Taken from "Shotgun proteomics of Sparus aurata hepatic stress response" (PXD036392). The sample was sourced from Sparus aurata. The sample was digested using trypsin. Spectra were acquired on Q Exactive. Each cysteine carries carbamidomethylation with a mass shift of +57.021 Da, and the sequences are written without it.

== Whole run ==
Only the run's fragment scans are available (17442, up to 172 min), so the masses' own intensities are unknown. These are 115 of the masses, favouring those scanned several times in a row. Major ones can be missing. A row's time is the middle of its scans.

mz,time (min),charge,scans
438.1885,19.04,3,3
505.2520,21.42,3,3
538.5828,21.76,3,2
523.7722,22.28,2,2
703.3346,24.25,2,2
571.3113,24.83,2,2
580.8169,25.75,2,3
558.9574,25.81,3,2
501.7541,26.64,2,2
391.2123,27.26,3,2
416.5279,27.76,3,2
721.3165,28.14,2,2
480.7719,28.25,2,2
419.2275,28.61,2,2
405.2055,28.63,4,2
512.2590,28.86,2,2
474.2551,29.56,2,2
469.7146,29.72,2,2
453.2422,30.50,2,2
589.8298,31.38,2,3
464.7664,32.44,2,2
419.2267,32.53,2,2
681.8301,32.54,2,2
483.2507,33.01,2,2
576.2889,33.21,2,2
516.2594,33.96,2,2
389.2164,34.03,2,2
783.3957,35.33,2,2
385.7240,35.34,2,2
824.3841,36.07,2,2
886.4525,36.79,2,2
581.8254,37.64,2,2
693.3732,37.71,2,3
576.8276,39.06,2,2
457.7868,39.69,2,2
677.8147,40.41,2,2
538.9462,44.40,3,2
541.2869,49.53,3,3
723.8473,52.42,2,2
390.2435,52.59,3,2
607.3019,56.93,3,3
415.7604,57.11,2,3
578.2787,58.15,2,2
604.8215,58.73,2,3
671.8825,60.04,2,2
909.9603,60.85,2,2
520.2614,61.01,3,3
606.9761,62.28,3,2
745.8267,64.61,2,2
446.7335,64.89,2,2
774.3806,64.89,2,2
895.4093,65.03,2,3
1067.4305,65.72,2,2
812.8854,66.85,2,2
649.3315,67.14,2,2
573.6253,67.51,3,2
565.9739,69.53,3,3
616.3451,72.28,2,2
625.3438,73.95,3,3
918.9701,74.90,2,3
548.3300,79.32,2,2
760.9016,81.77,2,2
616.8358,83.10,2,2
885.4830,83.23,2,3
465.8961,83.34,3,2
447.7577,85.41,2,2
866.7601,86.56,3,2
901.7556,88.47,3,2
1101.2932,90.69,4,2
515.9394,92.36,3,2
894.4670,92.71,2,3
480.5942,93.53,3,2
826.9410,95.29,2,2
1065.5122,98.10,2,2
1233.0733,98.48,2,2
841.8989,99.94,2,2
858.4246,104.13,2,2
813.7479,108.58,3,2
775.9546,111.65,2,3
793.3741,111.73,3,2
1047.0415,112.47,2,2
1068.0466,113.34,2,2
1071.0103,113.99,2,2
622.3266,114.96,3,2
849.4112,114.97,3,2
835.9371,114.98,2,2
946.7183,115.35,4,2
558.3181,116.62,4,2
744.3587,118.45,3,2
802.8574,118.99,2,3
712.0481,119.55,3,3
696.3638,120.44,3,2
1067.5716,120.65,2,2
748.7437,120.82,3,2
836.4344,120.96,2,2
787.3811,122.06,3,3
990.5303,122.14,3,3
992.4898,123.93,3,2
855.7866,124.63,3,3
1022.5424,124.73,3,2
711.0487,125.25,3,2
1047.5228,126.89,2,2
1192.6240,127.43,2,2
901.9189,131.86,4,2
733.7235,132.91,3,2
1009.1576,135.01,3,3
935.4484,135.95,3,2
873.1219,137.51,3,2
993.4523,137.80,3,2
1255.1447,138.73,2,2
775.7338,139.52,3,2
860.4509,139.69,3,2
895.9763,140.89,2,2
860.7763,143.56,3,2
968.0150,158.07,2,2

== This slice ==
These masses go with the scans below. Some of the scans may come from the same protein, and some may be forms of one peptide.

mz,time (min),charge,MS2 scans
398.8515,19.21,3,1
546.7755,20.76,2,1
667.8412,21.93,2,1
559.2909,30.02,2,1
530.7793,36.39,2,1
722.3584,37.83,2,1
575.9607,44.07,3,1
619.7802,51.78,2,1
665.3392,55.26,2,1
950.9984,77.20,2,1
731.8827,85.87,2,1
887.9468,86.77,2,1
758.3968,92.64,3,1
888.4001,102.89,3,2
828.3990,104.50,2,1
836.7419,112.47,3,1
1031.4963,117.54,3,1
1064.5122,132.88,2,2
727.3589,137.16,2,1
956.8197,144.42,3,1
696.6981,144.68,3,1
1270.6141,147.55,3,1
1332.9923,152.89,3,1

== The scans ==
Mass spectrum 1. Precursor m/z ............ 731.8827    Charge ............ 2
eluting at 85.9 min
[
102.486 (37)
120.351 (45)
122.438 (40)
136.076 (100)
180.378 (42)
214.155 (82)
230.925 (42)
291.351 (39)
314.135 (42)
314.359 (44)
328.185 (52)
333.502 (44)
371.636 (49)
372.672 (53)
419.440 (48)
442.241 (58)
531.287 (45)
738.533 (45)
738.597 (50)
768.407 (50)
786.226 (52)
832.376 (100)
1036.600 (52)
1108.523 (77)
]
Call: QILYIADDNEIR
Assignment confidence: 45%
Next best: anything else, probability 55%
From: LDL receptor related protein 1 (LRP1, A0A671UYE3), if the peptide is right
Annotated peaks:
- 136.076: Imm-Y
- 832.376: y7
- 214.155: a2
- 1108.523: y9
- 531.287: y4

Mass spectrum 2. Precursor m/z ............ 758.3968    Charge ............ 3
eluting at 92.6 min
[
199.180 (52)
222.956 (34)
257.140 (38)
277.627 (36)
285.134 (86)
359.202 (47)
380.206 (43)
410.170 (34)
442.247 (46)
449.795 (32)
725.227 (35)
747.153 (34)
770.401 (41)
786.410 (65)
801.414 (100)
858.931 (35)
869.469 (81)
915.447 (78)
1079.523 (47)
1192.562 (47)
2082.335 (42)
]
Call: KPTLSDQVIVNYENAELSPR
Assignment confidence: 90%
From: Si:ch211-175m2.5 (si:ch211-175m2.5, A0A671VQT3)
Annotated peaks:
- 801.414: b14²⁺
- 869.469: b8
- 915.447: y8
- 786.410: y7
- 359.202: y3
- 1192.562: y10
- 770.401: b7

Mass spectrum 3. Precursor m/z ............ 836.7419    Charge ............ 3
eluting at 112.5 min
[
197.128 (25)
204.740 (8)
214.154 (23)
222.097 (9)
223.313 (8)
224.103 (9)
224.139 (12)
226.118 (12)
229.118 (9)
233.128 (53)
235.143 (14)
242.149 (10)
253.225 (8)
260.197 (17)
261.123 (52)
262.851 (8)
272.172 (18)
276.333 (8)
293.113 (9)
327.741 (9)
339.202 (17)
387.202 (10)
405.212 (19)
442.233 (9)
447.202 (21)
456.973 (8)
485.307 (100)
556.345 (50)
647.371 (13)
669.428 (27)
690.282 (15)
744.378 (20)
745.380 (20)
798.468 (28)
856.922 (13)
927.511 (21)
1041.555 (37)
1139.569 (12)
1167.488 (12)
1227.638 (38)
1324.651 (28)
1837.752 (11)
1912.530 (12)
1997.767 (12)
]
Call: QLYVYEGPSFGQTTTYHEFLK
Assignment confidence: 90%
From: Neural cell adhesion molecule 3 (ncam3, A0A671WMP0)
Annotated peaks:
- 1324.651: y11
- 214.154: a2
- 405.212: b3
- 260.197: y2
- 856.922: y15²⁺
- 1139.569: y9
- 224.139: b2-H2O
- 242.149: b2
- 387.202: b3-H2O
Another precursor seems to contribute: ALPYWNEEIAPQIK (2+), giving y4 485.307, y5 556.345, y6 669.428, y7 798.468, y8 927.511, y9 1041.555, y10 1227.638

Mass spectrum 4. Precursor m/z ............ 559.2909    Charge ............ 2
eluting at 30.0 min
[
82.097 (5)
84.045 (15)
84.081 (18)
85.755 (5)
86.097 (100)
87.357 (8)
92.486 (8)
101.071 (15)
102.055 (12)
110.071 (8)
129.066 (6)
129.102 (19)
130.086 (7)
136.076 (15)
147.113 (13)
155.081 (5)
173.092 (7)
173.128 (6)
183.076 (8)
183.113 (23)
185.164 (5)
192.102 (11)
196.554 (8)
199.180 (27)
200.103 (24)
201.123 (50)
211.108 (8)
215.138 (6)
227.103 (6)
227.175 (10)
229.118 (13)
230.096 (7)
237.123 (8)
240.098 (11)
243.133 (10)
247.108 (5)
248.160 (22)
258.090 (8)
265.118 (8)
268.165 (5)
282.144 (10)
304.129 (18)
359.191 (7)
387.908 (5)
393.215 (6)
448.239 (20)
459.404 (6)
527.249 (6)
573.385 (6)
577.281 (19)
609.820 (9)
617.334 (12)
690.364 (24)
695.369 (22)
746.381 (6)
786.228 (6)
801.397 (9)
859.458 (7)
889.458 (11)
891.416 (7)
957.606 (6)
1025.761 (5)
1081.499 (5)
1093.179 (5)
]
Call: EVAQLEAETK
Assignment confidence: 99%
From: NADH dehydrogenase [ubiquinone] 1 beta subcomplex subunit 9 (NDUFB9, A0A0F6MX47)
Annotated peaks:
- 86.097: Imm-L/I
- 201.123: a2
- 200.103: AQ internal
- 690.364: y6
- 248.160: y2
- 448.239: y4
- 577.281: y5
- 129.102: y1-H2O
- 84.081: Imm-K-NH3
- 84.045: Imm-E-H2O
- 101.071: Imm-Q
- 147.113: y1
- 229.118: b2
- 102.055: a1
- 889.458: y8
- 243.133: LE internal
- 282.144: b3-H2O
- 801.397: y7-NH3
- 211.108: b2-H2O
- 130.086: y1-NH3
- 359.191: y3-H2O
- 215.138: LE-CO internal

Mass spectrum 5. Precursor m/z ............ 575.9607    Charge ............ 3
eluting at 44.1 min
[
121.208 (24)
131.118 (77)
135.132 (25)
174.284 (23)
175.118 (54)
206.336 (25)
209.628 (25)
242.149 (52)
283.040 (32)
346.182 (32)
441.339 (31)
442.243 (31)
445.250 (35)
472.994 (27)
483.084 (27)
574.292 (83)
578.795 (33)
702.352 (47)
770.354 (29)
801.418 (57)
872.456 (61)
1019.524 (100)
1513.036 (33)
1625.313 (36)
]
Call: LQEAQHFAVQEVGNR
Assignment confidence: 99%
From: UBX domain-containing protein 4 (ubxn4, A0A671VIU3)
Annotated peaks:
- 1019.524: y9
- 574.292: y5
- 872.456: y8
- 801.418: y7
- 175.118: y1
- 242.149: b2
- 702.352: y6
- 445.250: y4
- 578.795: y10²⁺
- 346.182: y3

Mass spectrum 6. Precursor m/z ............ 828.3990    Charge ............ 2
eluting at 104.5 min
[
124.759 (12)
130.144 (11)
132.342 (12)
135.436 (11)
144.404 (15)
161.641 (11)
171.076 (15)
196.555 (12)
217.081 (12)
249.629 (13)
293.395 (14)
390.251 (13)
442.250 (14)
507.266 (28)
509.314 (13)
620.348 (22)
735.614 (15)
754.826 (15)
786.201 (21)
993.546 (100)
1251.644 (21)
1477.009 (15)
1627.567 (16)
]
Call: STSEEEPYLIFANR
Assignment confidence: 90%
From: LDL receptor related protein 1 (LRP1, A0A671UYE3)
Annotated peaks:
- 993.546: y8
- 507.266: y4
- 620.348: y5
- 1251.644: y10
- 171.076: b2-H2O
- 217.081: SE internal

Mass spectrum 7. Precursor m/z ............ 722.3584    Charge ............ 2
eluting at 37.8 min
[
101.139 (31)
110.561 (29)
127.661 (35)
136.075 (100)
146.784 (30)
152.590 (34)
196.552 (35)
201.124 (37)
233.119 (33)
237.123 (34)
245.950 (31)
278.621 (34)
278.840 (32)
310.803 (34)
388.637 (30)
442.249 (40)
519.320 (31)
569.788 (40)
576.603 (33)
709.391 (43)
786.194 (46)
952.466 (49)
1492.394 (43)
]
Call: VTYQDQGTYIQK
Assignment confidence: 90%
From: Uncharacterized LOC115582575 (wu:fc21g02, A0A671VN21)
Annotated peaks:
- 136.075: Imm-Y
- 952.466: y8
- 709.391: y6
- 201.124: b2

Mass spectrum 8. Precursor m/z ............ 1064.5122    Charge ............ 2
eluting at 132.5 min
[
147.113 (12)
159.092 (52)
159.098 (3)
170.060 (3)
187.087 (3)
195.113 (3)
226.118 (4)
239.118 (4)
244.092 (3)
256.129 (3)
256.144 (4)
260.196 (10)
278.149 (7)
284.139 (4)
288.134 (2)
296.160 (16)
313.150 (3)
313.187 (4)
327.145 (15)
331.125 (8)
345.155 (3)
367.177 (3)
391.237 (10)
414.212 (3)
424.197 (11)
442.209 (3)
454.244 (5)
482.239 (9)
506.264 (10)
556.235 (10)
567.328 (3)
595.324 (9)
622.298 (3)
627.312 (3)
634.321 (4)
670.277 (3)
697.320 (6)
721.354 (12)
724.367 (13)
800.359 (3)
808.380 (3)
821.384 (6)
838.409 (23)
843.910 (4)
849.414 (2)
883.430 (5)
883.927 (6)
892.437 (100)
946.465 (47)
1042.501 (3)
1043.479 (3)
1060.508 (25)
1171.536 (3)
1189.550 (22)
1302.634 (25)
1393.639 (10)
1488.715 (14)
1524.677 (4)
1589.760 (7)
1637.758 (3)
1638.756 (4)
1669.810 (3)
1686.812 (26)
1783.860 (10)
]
Call: unassigned

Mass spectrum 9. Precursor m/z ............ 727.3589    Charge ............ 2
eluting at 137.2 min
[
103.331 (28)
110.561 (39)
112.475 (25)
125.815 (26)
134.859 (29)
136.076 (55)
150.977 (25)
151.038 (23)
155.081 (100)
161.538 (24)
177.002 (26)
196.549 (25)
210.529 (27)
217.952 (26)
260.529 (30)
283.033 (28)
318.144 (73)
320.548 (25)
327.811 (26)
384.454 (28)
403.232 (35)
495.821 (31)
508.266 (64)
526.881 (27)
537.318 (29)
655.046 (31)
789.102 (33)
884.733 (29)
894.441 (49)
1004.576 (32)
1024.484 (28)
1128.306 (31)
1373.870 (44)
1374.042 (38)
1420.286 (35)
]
Call: PGYLEATVDWFR
Assignment confidence: 55%
Next best: anything else, probability 45%
From: inorganic diphosphatase (PPA1, A0A671XX14), if the peptide is right
Annotated peaks:
- 155.081: b2
- 318.144: b3
- 508.266: y3
- 136.076: Imm-Y
- 894.441: y7

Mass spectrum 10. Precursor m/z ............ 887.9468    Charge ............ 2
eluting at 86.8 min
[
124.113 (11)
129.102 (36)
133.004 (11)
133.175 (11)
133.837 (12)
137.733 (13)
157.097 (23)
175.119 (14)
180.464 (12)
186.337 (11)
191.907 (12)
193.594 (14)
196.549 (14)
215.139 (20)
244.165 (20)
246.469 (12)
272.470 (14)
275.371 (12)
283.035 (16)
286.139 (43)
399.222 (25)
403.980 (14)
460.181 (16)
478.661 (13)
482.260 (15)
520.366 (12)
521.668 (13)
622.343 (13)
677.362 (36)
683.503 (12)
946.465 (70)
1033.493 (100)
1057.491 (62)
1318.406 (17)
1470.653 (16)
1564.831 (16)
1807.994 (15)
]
Call: GVEIETISPGDGQTFPK
Assignment confidence: 90%
From: peptidylprolyl isomerase (fkbp1aa, A0A671VVH3)
Annotated peaks:
- 1033.493: y10
- 946.465: y9
- 286.139: b3
- 677.362: y6
- 129.102: a2
- 399.222: b4
- 157.097: b2
- 244.165: y2
- 215.139: TI internal

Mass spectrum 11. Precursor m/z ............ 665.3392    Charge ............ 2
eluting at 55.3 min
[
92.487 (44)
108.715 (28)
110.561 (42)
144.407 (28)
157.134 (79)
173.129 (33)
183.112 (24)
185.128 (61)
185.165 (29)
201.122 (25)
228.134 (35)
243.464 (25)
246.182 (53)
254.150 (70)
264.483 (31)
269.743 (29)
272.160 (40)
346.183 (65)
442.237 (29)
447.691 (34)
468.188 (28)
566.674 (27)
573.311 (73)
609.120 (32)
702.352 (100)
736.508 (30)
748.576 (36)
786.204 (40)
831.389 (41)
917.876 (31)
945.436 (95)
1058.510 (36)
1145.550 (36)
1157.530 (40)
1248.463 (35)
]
Call: ALSLNEENLGNR
Assignment confidence: 99%
From: Eukaryotic translation initiation factor 4B (EIF4B, A0A671XHA2)
Annotated peaks:
- 702.352: y6
- 945.436: y8
- 157.134: a2
- 573.311: y5
- 254.150: b3-H2O
- 346.183: y3
- 185.128: b2
- 831.389: y7
- 272.160: b3
- 1145.550: y10
- 228.134: LN internal
- 173.129: LS-CO internal
- 442.237: y4-NH3
- 201.122: LS internal
- 183.112: LS-H2O internal

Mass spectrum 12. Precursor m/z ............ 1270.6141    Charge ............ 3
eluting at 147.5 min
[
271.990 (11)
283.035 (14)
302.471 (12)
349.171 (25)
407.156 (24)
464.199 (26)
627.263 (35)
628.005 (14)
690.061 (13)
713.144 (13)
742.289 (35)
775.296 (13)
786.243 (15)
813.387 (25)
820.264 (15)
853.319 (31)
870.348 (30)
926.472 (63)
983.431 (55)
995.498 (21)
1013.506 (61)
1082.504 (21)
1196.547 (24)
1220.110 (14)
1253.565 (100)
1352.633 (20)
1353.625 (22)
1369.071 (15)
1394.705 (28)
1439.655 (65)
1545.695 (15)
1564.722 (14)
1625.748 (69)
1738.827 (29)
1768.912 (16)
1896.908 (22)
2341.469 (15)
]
Call: SPQSLHYISPQGVNEYLSAIWSVGNVIQDYDSDK
Assignment confidence: 99%
From: Copine-3 (CPNE3, A0A671Z1F3)
Annotated peaks:
- 1253.565: y11
- 1625.748: y14
- 1439.655: y13
- 926.472: b8
- 1013.506: b9
- 983.431: y8
- 742.289: y6
- 627.263: y5
- 853.319: y7-NH3
- 870.348: y7
- 1738.827: y15
- 1394.705: b13
- 464.199: y4
- 349.171: y3
- 813.387: b7
- 407.156: NEY internal
- 1196.547: y10
- 1896.908: y17
- 1353.625: y12 13C
- 1082.504: y9
- 995.498: b9-H2O
- 1352.633: y12

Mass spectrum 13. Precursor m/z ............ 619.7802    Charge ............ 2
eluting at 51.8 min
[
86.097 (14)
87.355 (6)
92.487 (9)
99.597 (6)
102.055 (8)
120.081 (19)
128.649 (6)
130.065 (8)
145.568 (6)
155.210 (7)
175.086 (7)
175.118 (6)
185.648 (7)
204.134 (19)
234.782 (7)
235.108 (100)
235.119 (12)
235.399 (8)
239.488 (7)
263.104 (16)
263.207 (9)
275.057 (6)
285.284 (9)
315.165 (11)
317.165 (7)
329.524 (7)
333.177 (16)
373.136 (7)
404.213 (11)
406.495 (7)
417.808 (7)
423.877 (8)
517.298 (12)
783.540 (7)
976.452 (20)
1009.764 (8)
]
Call: DFSDEQLAEGK
Assignment confidence: 99%
From: Transgelin (TAGLN, A0A671X4V3)
Annotated peaks:
- 235.108: a2
- 976.452: y9
- 120.081: Imm-F
- 204.134: y2
- 263.104: b2
- 333.177: y3
- 86.097: Imm-L/I
- 517.298: y5
- 315.165: y3-H2O
- 404.213: y4
- 102.055: Imm-E
- 373.136: DEQ internal

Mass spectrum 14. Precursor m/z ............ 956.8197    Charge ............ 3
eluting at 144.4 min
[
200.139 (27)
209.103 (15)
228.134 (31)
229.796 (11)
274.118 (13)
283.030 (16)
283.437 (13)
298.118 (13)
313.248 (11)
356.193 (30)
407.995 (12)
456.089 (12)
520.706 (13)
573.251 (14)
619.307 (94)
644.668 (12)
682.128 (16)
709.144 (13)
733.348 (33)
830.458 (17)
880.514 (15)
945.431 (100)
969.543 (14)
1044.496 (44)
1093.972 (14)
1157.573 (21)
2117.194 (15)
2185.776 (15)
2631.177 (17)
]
Call: NIQVEESNLLSWQGLIVPDNPPYDK
Assignment confidence: 90%
From: E2 ubiquitin-conjugating enzyme (ube2l3b, A0A671VGL0)
Annotated peaks:
- 945.431: y8
- 619.307: y5
- 1044.496: y9
- 733.348: y6
- 228.134: b2
- 356.193: b3
- 200.139: a2
- 1157.573: y10
- 274.118: SW internal

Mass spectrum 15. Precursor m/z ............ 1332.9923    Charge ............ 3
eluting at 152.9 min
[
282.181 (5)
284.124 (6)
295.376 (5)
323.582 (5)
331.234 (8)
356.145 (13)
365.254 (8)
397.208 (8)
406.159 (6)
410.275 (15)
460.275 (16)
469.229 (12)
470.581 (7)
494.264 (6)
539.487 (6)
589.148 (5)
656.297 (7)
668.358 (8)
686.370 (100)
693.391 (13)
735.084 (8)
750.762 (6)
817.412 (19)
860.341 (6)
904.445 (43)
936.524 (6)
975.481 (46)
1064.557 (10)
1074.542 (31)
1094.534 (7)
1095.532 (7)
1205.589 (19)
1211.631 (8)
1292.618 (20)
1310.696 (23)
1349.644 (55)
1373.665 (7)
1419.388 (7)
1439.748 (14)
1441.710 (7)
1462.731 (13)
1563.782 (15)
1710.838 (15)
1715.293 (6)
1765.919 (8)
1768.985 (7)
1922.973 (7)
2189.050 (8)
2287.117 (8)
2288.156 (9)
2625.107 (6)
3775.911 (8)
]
Call: KAPLPADLEEFVEGSGDDGFIVFTLGSMVASMPEEIAK
Assignment confidence: 99%
From: UDP-glucuronosyltransferase (UGT1A1, A0A671XNX3)
Annotated peaks:
- 686.370: y6
- 1349.644: y13
- 975.481: y9
- 904.445: y8
- 1074.542: y10
- 1310.696: b12
- 1292.618: y12
- 1205.589: y11
- 817.412: y7
- 460.275: y4
- 1710.838: y16
- 1563.782: y15
- 410.275: b4
- 1439.748: b13
- 693.391: b7
- 356.145: PEE internal
- 1462.731: y14
- 469.229: PEEI internal
- 1064.557: b10
- 397.208: LPAD internal
- 331.234: y3
- 668.358: y6-H2O
- 1211.631: b11
- 2287.117: b22
- 1922.973: y18
- 1094.534: b21²⁺
- 406.159: EEF internal
- 494.264: PLPAD internal
- 284.124: PAD internal
- 282.181: APL internal

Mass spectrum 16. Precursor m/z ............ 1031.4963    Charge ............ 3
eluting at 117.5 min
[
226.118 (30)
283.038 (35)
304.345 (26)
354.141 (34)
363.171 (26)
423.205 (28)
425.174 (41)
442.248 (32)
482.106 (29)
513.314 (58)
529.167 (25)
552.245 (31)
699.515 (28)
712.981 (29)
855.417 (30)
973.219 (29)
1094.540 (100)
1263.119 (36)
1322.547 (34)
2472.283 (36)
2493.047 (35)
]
Call: unidentified

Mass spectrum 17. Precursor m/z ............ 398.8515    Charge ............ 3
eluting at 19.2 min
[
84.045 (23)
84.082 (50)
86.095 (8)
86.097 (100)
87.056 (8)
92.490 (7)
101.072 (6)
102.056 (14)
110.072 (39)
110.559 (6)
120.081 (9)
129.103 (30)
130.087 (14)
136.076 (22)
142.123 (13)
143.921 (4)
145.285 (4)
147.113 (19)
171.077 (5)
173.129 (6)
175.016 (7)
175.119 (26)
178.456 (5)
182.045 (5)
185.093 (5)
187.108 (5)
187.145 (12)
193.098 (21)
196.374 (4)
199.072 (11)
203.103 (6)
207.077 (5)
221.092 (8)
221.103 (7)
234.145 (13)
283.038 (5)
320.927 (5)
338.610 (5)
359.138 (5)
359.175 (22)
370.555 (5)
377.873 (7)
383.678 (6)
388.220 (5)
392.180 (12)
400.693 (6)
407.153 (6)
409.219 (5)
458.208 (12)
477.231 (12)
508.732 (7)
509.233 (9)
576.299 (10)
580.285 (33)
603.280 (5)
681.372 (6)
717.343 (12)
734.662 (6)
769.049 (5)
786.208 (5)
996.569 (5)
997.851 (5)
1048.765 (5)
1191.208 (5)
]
Call: no reliable match

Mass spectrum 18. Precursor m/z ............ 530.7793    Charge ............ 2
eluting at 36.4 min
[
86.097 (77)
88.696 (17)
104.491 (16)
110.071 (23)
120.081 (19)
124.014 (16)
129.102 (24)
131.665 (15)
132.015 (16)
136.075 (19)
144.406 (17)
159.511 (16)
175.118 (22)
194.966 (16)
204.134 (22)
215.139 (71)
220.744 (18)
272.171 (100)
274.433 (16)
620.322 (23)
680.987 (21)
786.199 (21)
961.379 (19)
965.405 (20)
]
Call: unknown

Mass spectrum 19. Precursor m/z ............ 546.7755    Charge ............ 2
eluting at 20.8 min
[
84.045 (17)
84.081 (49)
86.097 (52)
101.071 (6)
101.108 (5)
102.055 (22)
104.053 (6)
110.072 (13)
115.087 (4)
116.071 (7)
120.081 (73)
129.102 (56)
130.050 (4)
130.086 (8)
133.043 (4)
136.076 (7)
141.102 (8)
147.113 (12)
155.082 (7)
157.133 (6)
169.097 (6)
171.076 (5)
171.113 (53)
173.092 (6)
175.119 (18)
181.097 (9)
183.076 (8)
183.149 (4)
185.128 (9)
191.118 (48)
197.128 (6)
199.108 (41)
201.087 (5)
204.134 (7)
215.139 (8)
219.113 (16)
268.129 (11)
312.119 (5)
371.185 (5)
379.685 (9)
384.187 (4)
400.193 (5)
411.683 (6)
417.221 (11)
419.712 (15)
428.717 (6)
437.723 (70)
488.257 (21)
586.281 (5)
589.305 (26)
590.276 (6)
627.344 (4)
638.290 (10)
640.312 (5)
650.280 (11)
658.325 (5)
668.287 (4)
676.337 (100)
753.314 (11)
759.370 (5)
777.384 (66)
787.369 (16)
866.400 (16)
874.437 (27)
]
Call: FAPTSTANQR
Assignment confidence: 99%
From: Ubiquitin carboxyl-terminal hydrolase (USP10, A0A671XR58)
Annotated peaks:
- 676.337: b7
- 120.081: Imm-F
- 437.723: y8²⁺
- 777.384: y7
- 171.113: PT-CO internal
- 191.118: a2
- 199.108: PT internal
- 874.437: y8
- 589.305: y5
- 488.257: y4
- 175.119: y1
- 84.045: Imm-Q-NH3
- 219.113: b2
- 181.097: PT-H2O internal
- 141.102: AP-CO internal
- 155.082: TA-H2O internal
- 169.097: AP internal
- 428.717: y8-H2O²⁺
- 173.092: TA internal
- 101.071: Imm-Q
- 759.370: y7-H2O
- 400.193: y3-NH3
- 658.325: b7-H2O

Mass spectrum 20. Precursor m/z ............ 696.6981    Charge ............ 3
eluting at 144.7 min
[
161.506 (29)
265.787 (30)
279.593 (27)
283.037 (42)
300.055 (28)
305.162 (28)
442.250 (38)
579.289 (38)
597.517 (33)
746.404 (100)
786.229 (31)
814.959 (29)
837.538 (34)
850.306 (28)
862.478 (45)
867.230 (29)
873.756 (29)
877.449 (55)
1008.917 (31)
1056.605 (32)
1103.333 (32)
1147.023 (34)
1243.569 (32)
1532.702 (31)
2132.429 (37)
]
Call: AGVDHVVLAVSYMSELLER
Assignment confidence: 60%
Next best: anything else, probability 40%
From: mannose-1-phosphate guanylyltransferase (GMPPB, A0A671XWE4), if the peptide is right
Annotated peaks:
- 746.404: y6
- 877.449: y7
- 862.478: b9
- 579.289: b6

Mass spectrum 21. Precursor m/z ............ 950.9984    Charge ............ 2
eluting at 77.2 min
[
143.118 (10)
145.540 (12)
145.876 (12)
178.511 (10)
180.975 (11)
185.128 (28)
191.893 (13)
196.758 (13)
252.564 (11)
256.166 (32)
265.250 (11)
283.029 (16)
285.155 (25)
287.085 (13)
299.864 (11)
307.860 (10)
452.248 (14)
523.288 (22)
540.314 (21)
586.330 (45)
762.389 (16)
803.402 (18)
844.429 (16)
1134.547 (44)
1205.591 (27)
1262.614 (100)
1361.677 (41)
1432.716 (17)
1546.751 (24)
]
Call: LAAVNAVGAGQFSEPTNVR
Assignment confidence: 99%
From: Neural cell adhesion molecule 3 (ncam3, A0A671WMP0)
Annotated peaks:
- 1262.614: y12
- 586.330: y5
- 1134.547: y10
- 1361.677: y13
- 256.166: b3
- 185.128: b2
- 1205.591: y11
- 285.155: AVN internal
- 1546.751: y15
- 523.288: b6-NH3
- 540.314: b6
- 1432.716: y14
- 452.248: b5-NH3

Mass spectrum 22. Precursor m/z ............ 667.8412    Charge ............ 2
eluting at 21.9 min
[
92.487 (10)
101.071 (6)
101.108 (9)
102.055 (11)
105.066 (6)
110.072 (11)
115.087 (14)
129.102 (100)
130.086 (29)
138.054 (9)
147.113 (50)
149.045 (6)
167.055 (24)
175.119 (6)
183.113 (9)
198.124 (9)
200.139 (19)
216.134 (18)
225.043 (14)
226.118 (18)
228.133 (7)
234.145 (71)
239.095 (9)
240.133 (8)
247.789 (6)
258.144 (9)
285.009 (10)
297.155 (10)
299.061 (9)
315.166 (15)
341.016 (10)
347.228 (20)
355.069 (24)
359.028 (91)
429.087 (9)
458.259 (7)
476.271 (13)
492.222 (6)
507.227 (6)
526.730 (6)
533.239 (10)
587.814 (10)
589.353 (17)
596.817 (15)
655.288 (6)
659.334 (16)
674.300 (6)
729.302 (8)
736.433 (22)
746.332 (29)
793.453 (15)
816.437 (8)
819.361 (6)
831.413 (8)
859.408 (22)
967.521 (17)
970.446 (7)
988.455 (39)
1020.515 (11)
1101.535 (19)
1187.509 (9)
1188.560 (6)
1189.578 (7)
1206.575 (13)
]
Call: KGESQTDIEISK
Assignment confidence: 99%
From: T-complex protein 1 subunit gamma (CCT3, A0A671URF2)
Annotated peaks:
- 129.102: y1-H2O
- 234.145: y2
- 147.113: y1
- 988.455: b9
- 130.086: y1-NH3
- 746.332: b7
- 859.408: b8
- 347.228: y3
- 1101.535: b10
- 216.134: y2-H2O
- 589.353: y5
- 659.334: p-NH3²⁺
- 315.166: b3
- 476.271: y4
- 1206.575: y11
- 102.055: Imm-E
- 1020.515: y9
- 297.155: b3-H2O
- 101.108: a1
- 831.413: a8
- 729.302: b7-NH3
- 970.446: b9-H2O
- 458.259: y4-H2O
- 1188.560: b11
- 101.071: Imm-Q
Another precursor seems to contribute: AAPQSSGPPPAAGVK (2+), giving b3 240.133, y8 736.433, y9 793.453, y11 967.521

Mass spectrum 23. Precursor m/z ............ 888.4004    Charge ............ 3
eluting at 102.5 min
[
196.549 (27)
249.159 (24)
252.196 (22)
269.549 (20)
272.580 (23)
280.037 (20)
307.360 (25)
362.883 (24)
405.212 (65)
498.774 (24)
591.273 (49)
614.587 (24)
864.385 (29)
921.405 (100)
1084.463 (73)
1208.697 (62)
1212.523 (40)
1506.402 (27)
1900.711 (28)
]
Call: YDSHPGYVVANTFQYGSWGTEER
Assignment confidence: 60%
Next best: anything else, probability 40%
From: Galectin (LOC115574269, A0A671VTX0), if the peptide is right
Annotated peaks:
- 921.405: y8
- 1084.463: y9
- 591.273: y5
- 1212.523: y10
- 864.385: y7

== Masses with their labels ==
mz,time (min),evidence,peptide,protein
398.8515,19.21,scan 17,unlabelled,-
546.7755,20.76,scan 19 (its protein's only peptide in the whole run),FAPTSTANQR,USP10 (rests on one peptide)
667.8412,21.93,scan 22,KGESQTDIEISK,CCT3
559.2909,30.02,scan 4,EVAQLEAETK,NDUFB9
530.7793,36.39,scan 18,unlabelled,-
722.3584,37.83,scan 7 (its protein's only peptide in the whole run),VTYQDQGTYIQK,wu:fc21g02 (rests on one peptide)
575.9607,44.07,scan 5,LQEAQHFAVQEVGNR,ubxn4
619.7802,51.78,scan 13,DFSDEQLAEGK,TAGLN
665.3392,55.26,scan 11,ALSLNEENLGNR,EIF4B
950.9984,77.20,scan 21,LAAVNAVGAGQFSEPTNVR,ncam3
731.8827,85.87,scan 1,QILYIADDNEIR (only a guess),"LRP1, if the peptide is right"
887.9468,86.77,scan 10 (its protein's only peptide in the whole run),GVEIETISPGDGQTFPK,fkbp1aa (rests on one peptide)
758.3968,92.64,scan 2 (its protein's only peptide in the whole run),KPTLSDQVIVNYENAELSPR,si:ch211-175m2.5 (rests on one peptide)
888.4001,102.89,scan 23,YDSHPGYVVANTFQYGSWGTEER (uncertain),"Galectin (A0A671VTX0), if the peptide is right"
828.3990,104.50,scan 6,STSEEEPYLIFANR,LRP1
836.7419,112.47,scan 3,QLYVYEGPSFGQTTTYHEFLK,ncam3
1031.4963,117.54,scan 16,unlabelled,-
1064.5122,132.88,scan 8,unlabelled,-
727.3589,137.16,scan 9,PGYLEATVDWFR (uncertain),"PPA1, if the peptide is right"
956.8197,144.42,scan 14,NIQVEESNLLSWQGLIVPDNPPYDK,ube2l3b
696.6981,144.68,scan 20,AGVDHVVLAVSYMSELLER (uncertain),"GMPPB, if the peptide is right"
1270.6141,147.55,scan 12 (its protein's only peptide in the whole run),SPQSLHYISPQGVNEYLSAIWSVGNVIQDYDSDK,CPNE3 (rests on one peptide)
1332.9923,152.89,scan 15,KAPLPADLEEFVEGSGDDGFIVFTLGSMVASMPEEIAK,UGT1A1

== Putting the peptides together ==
- Scans 3 and 21: 2 peptides of Neural cell adhesion molecule 3 (ncam3, A0A671WMP0). These scans cover residues 106-126 and 458-476 of its 698 residues.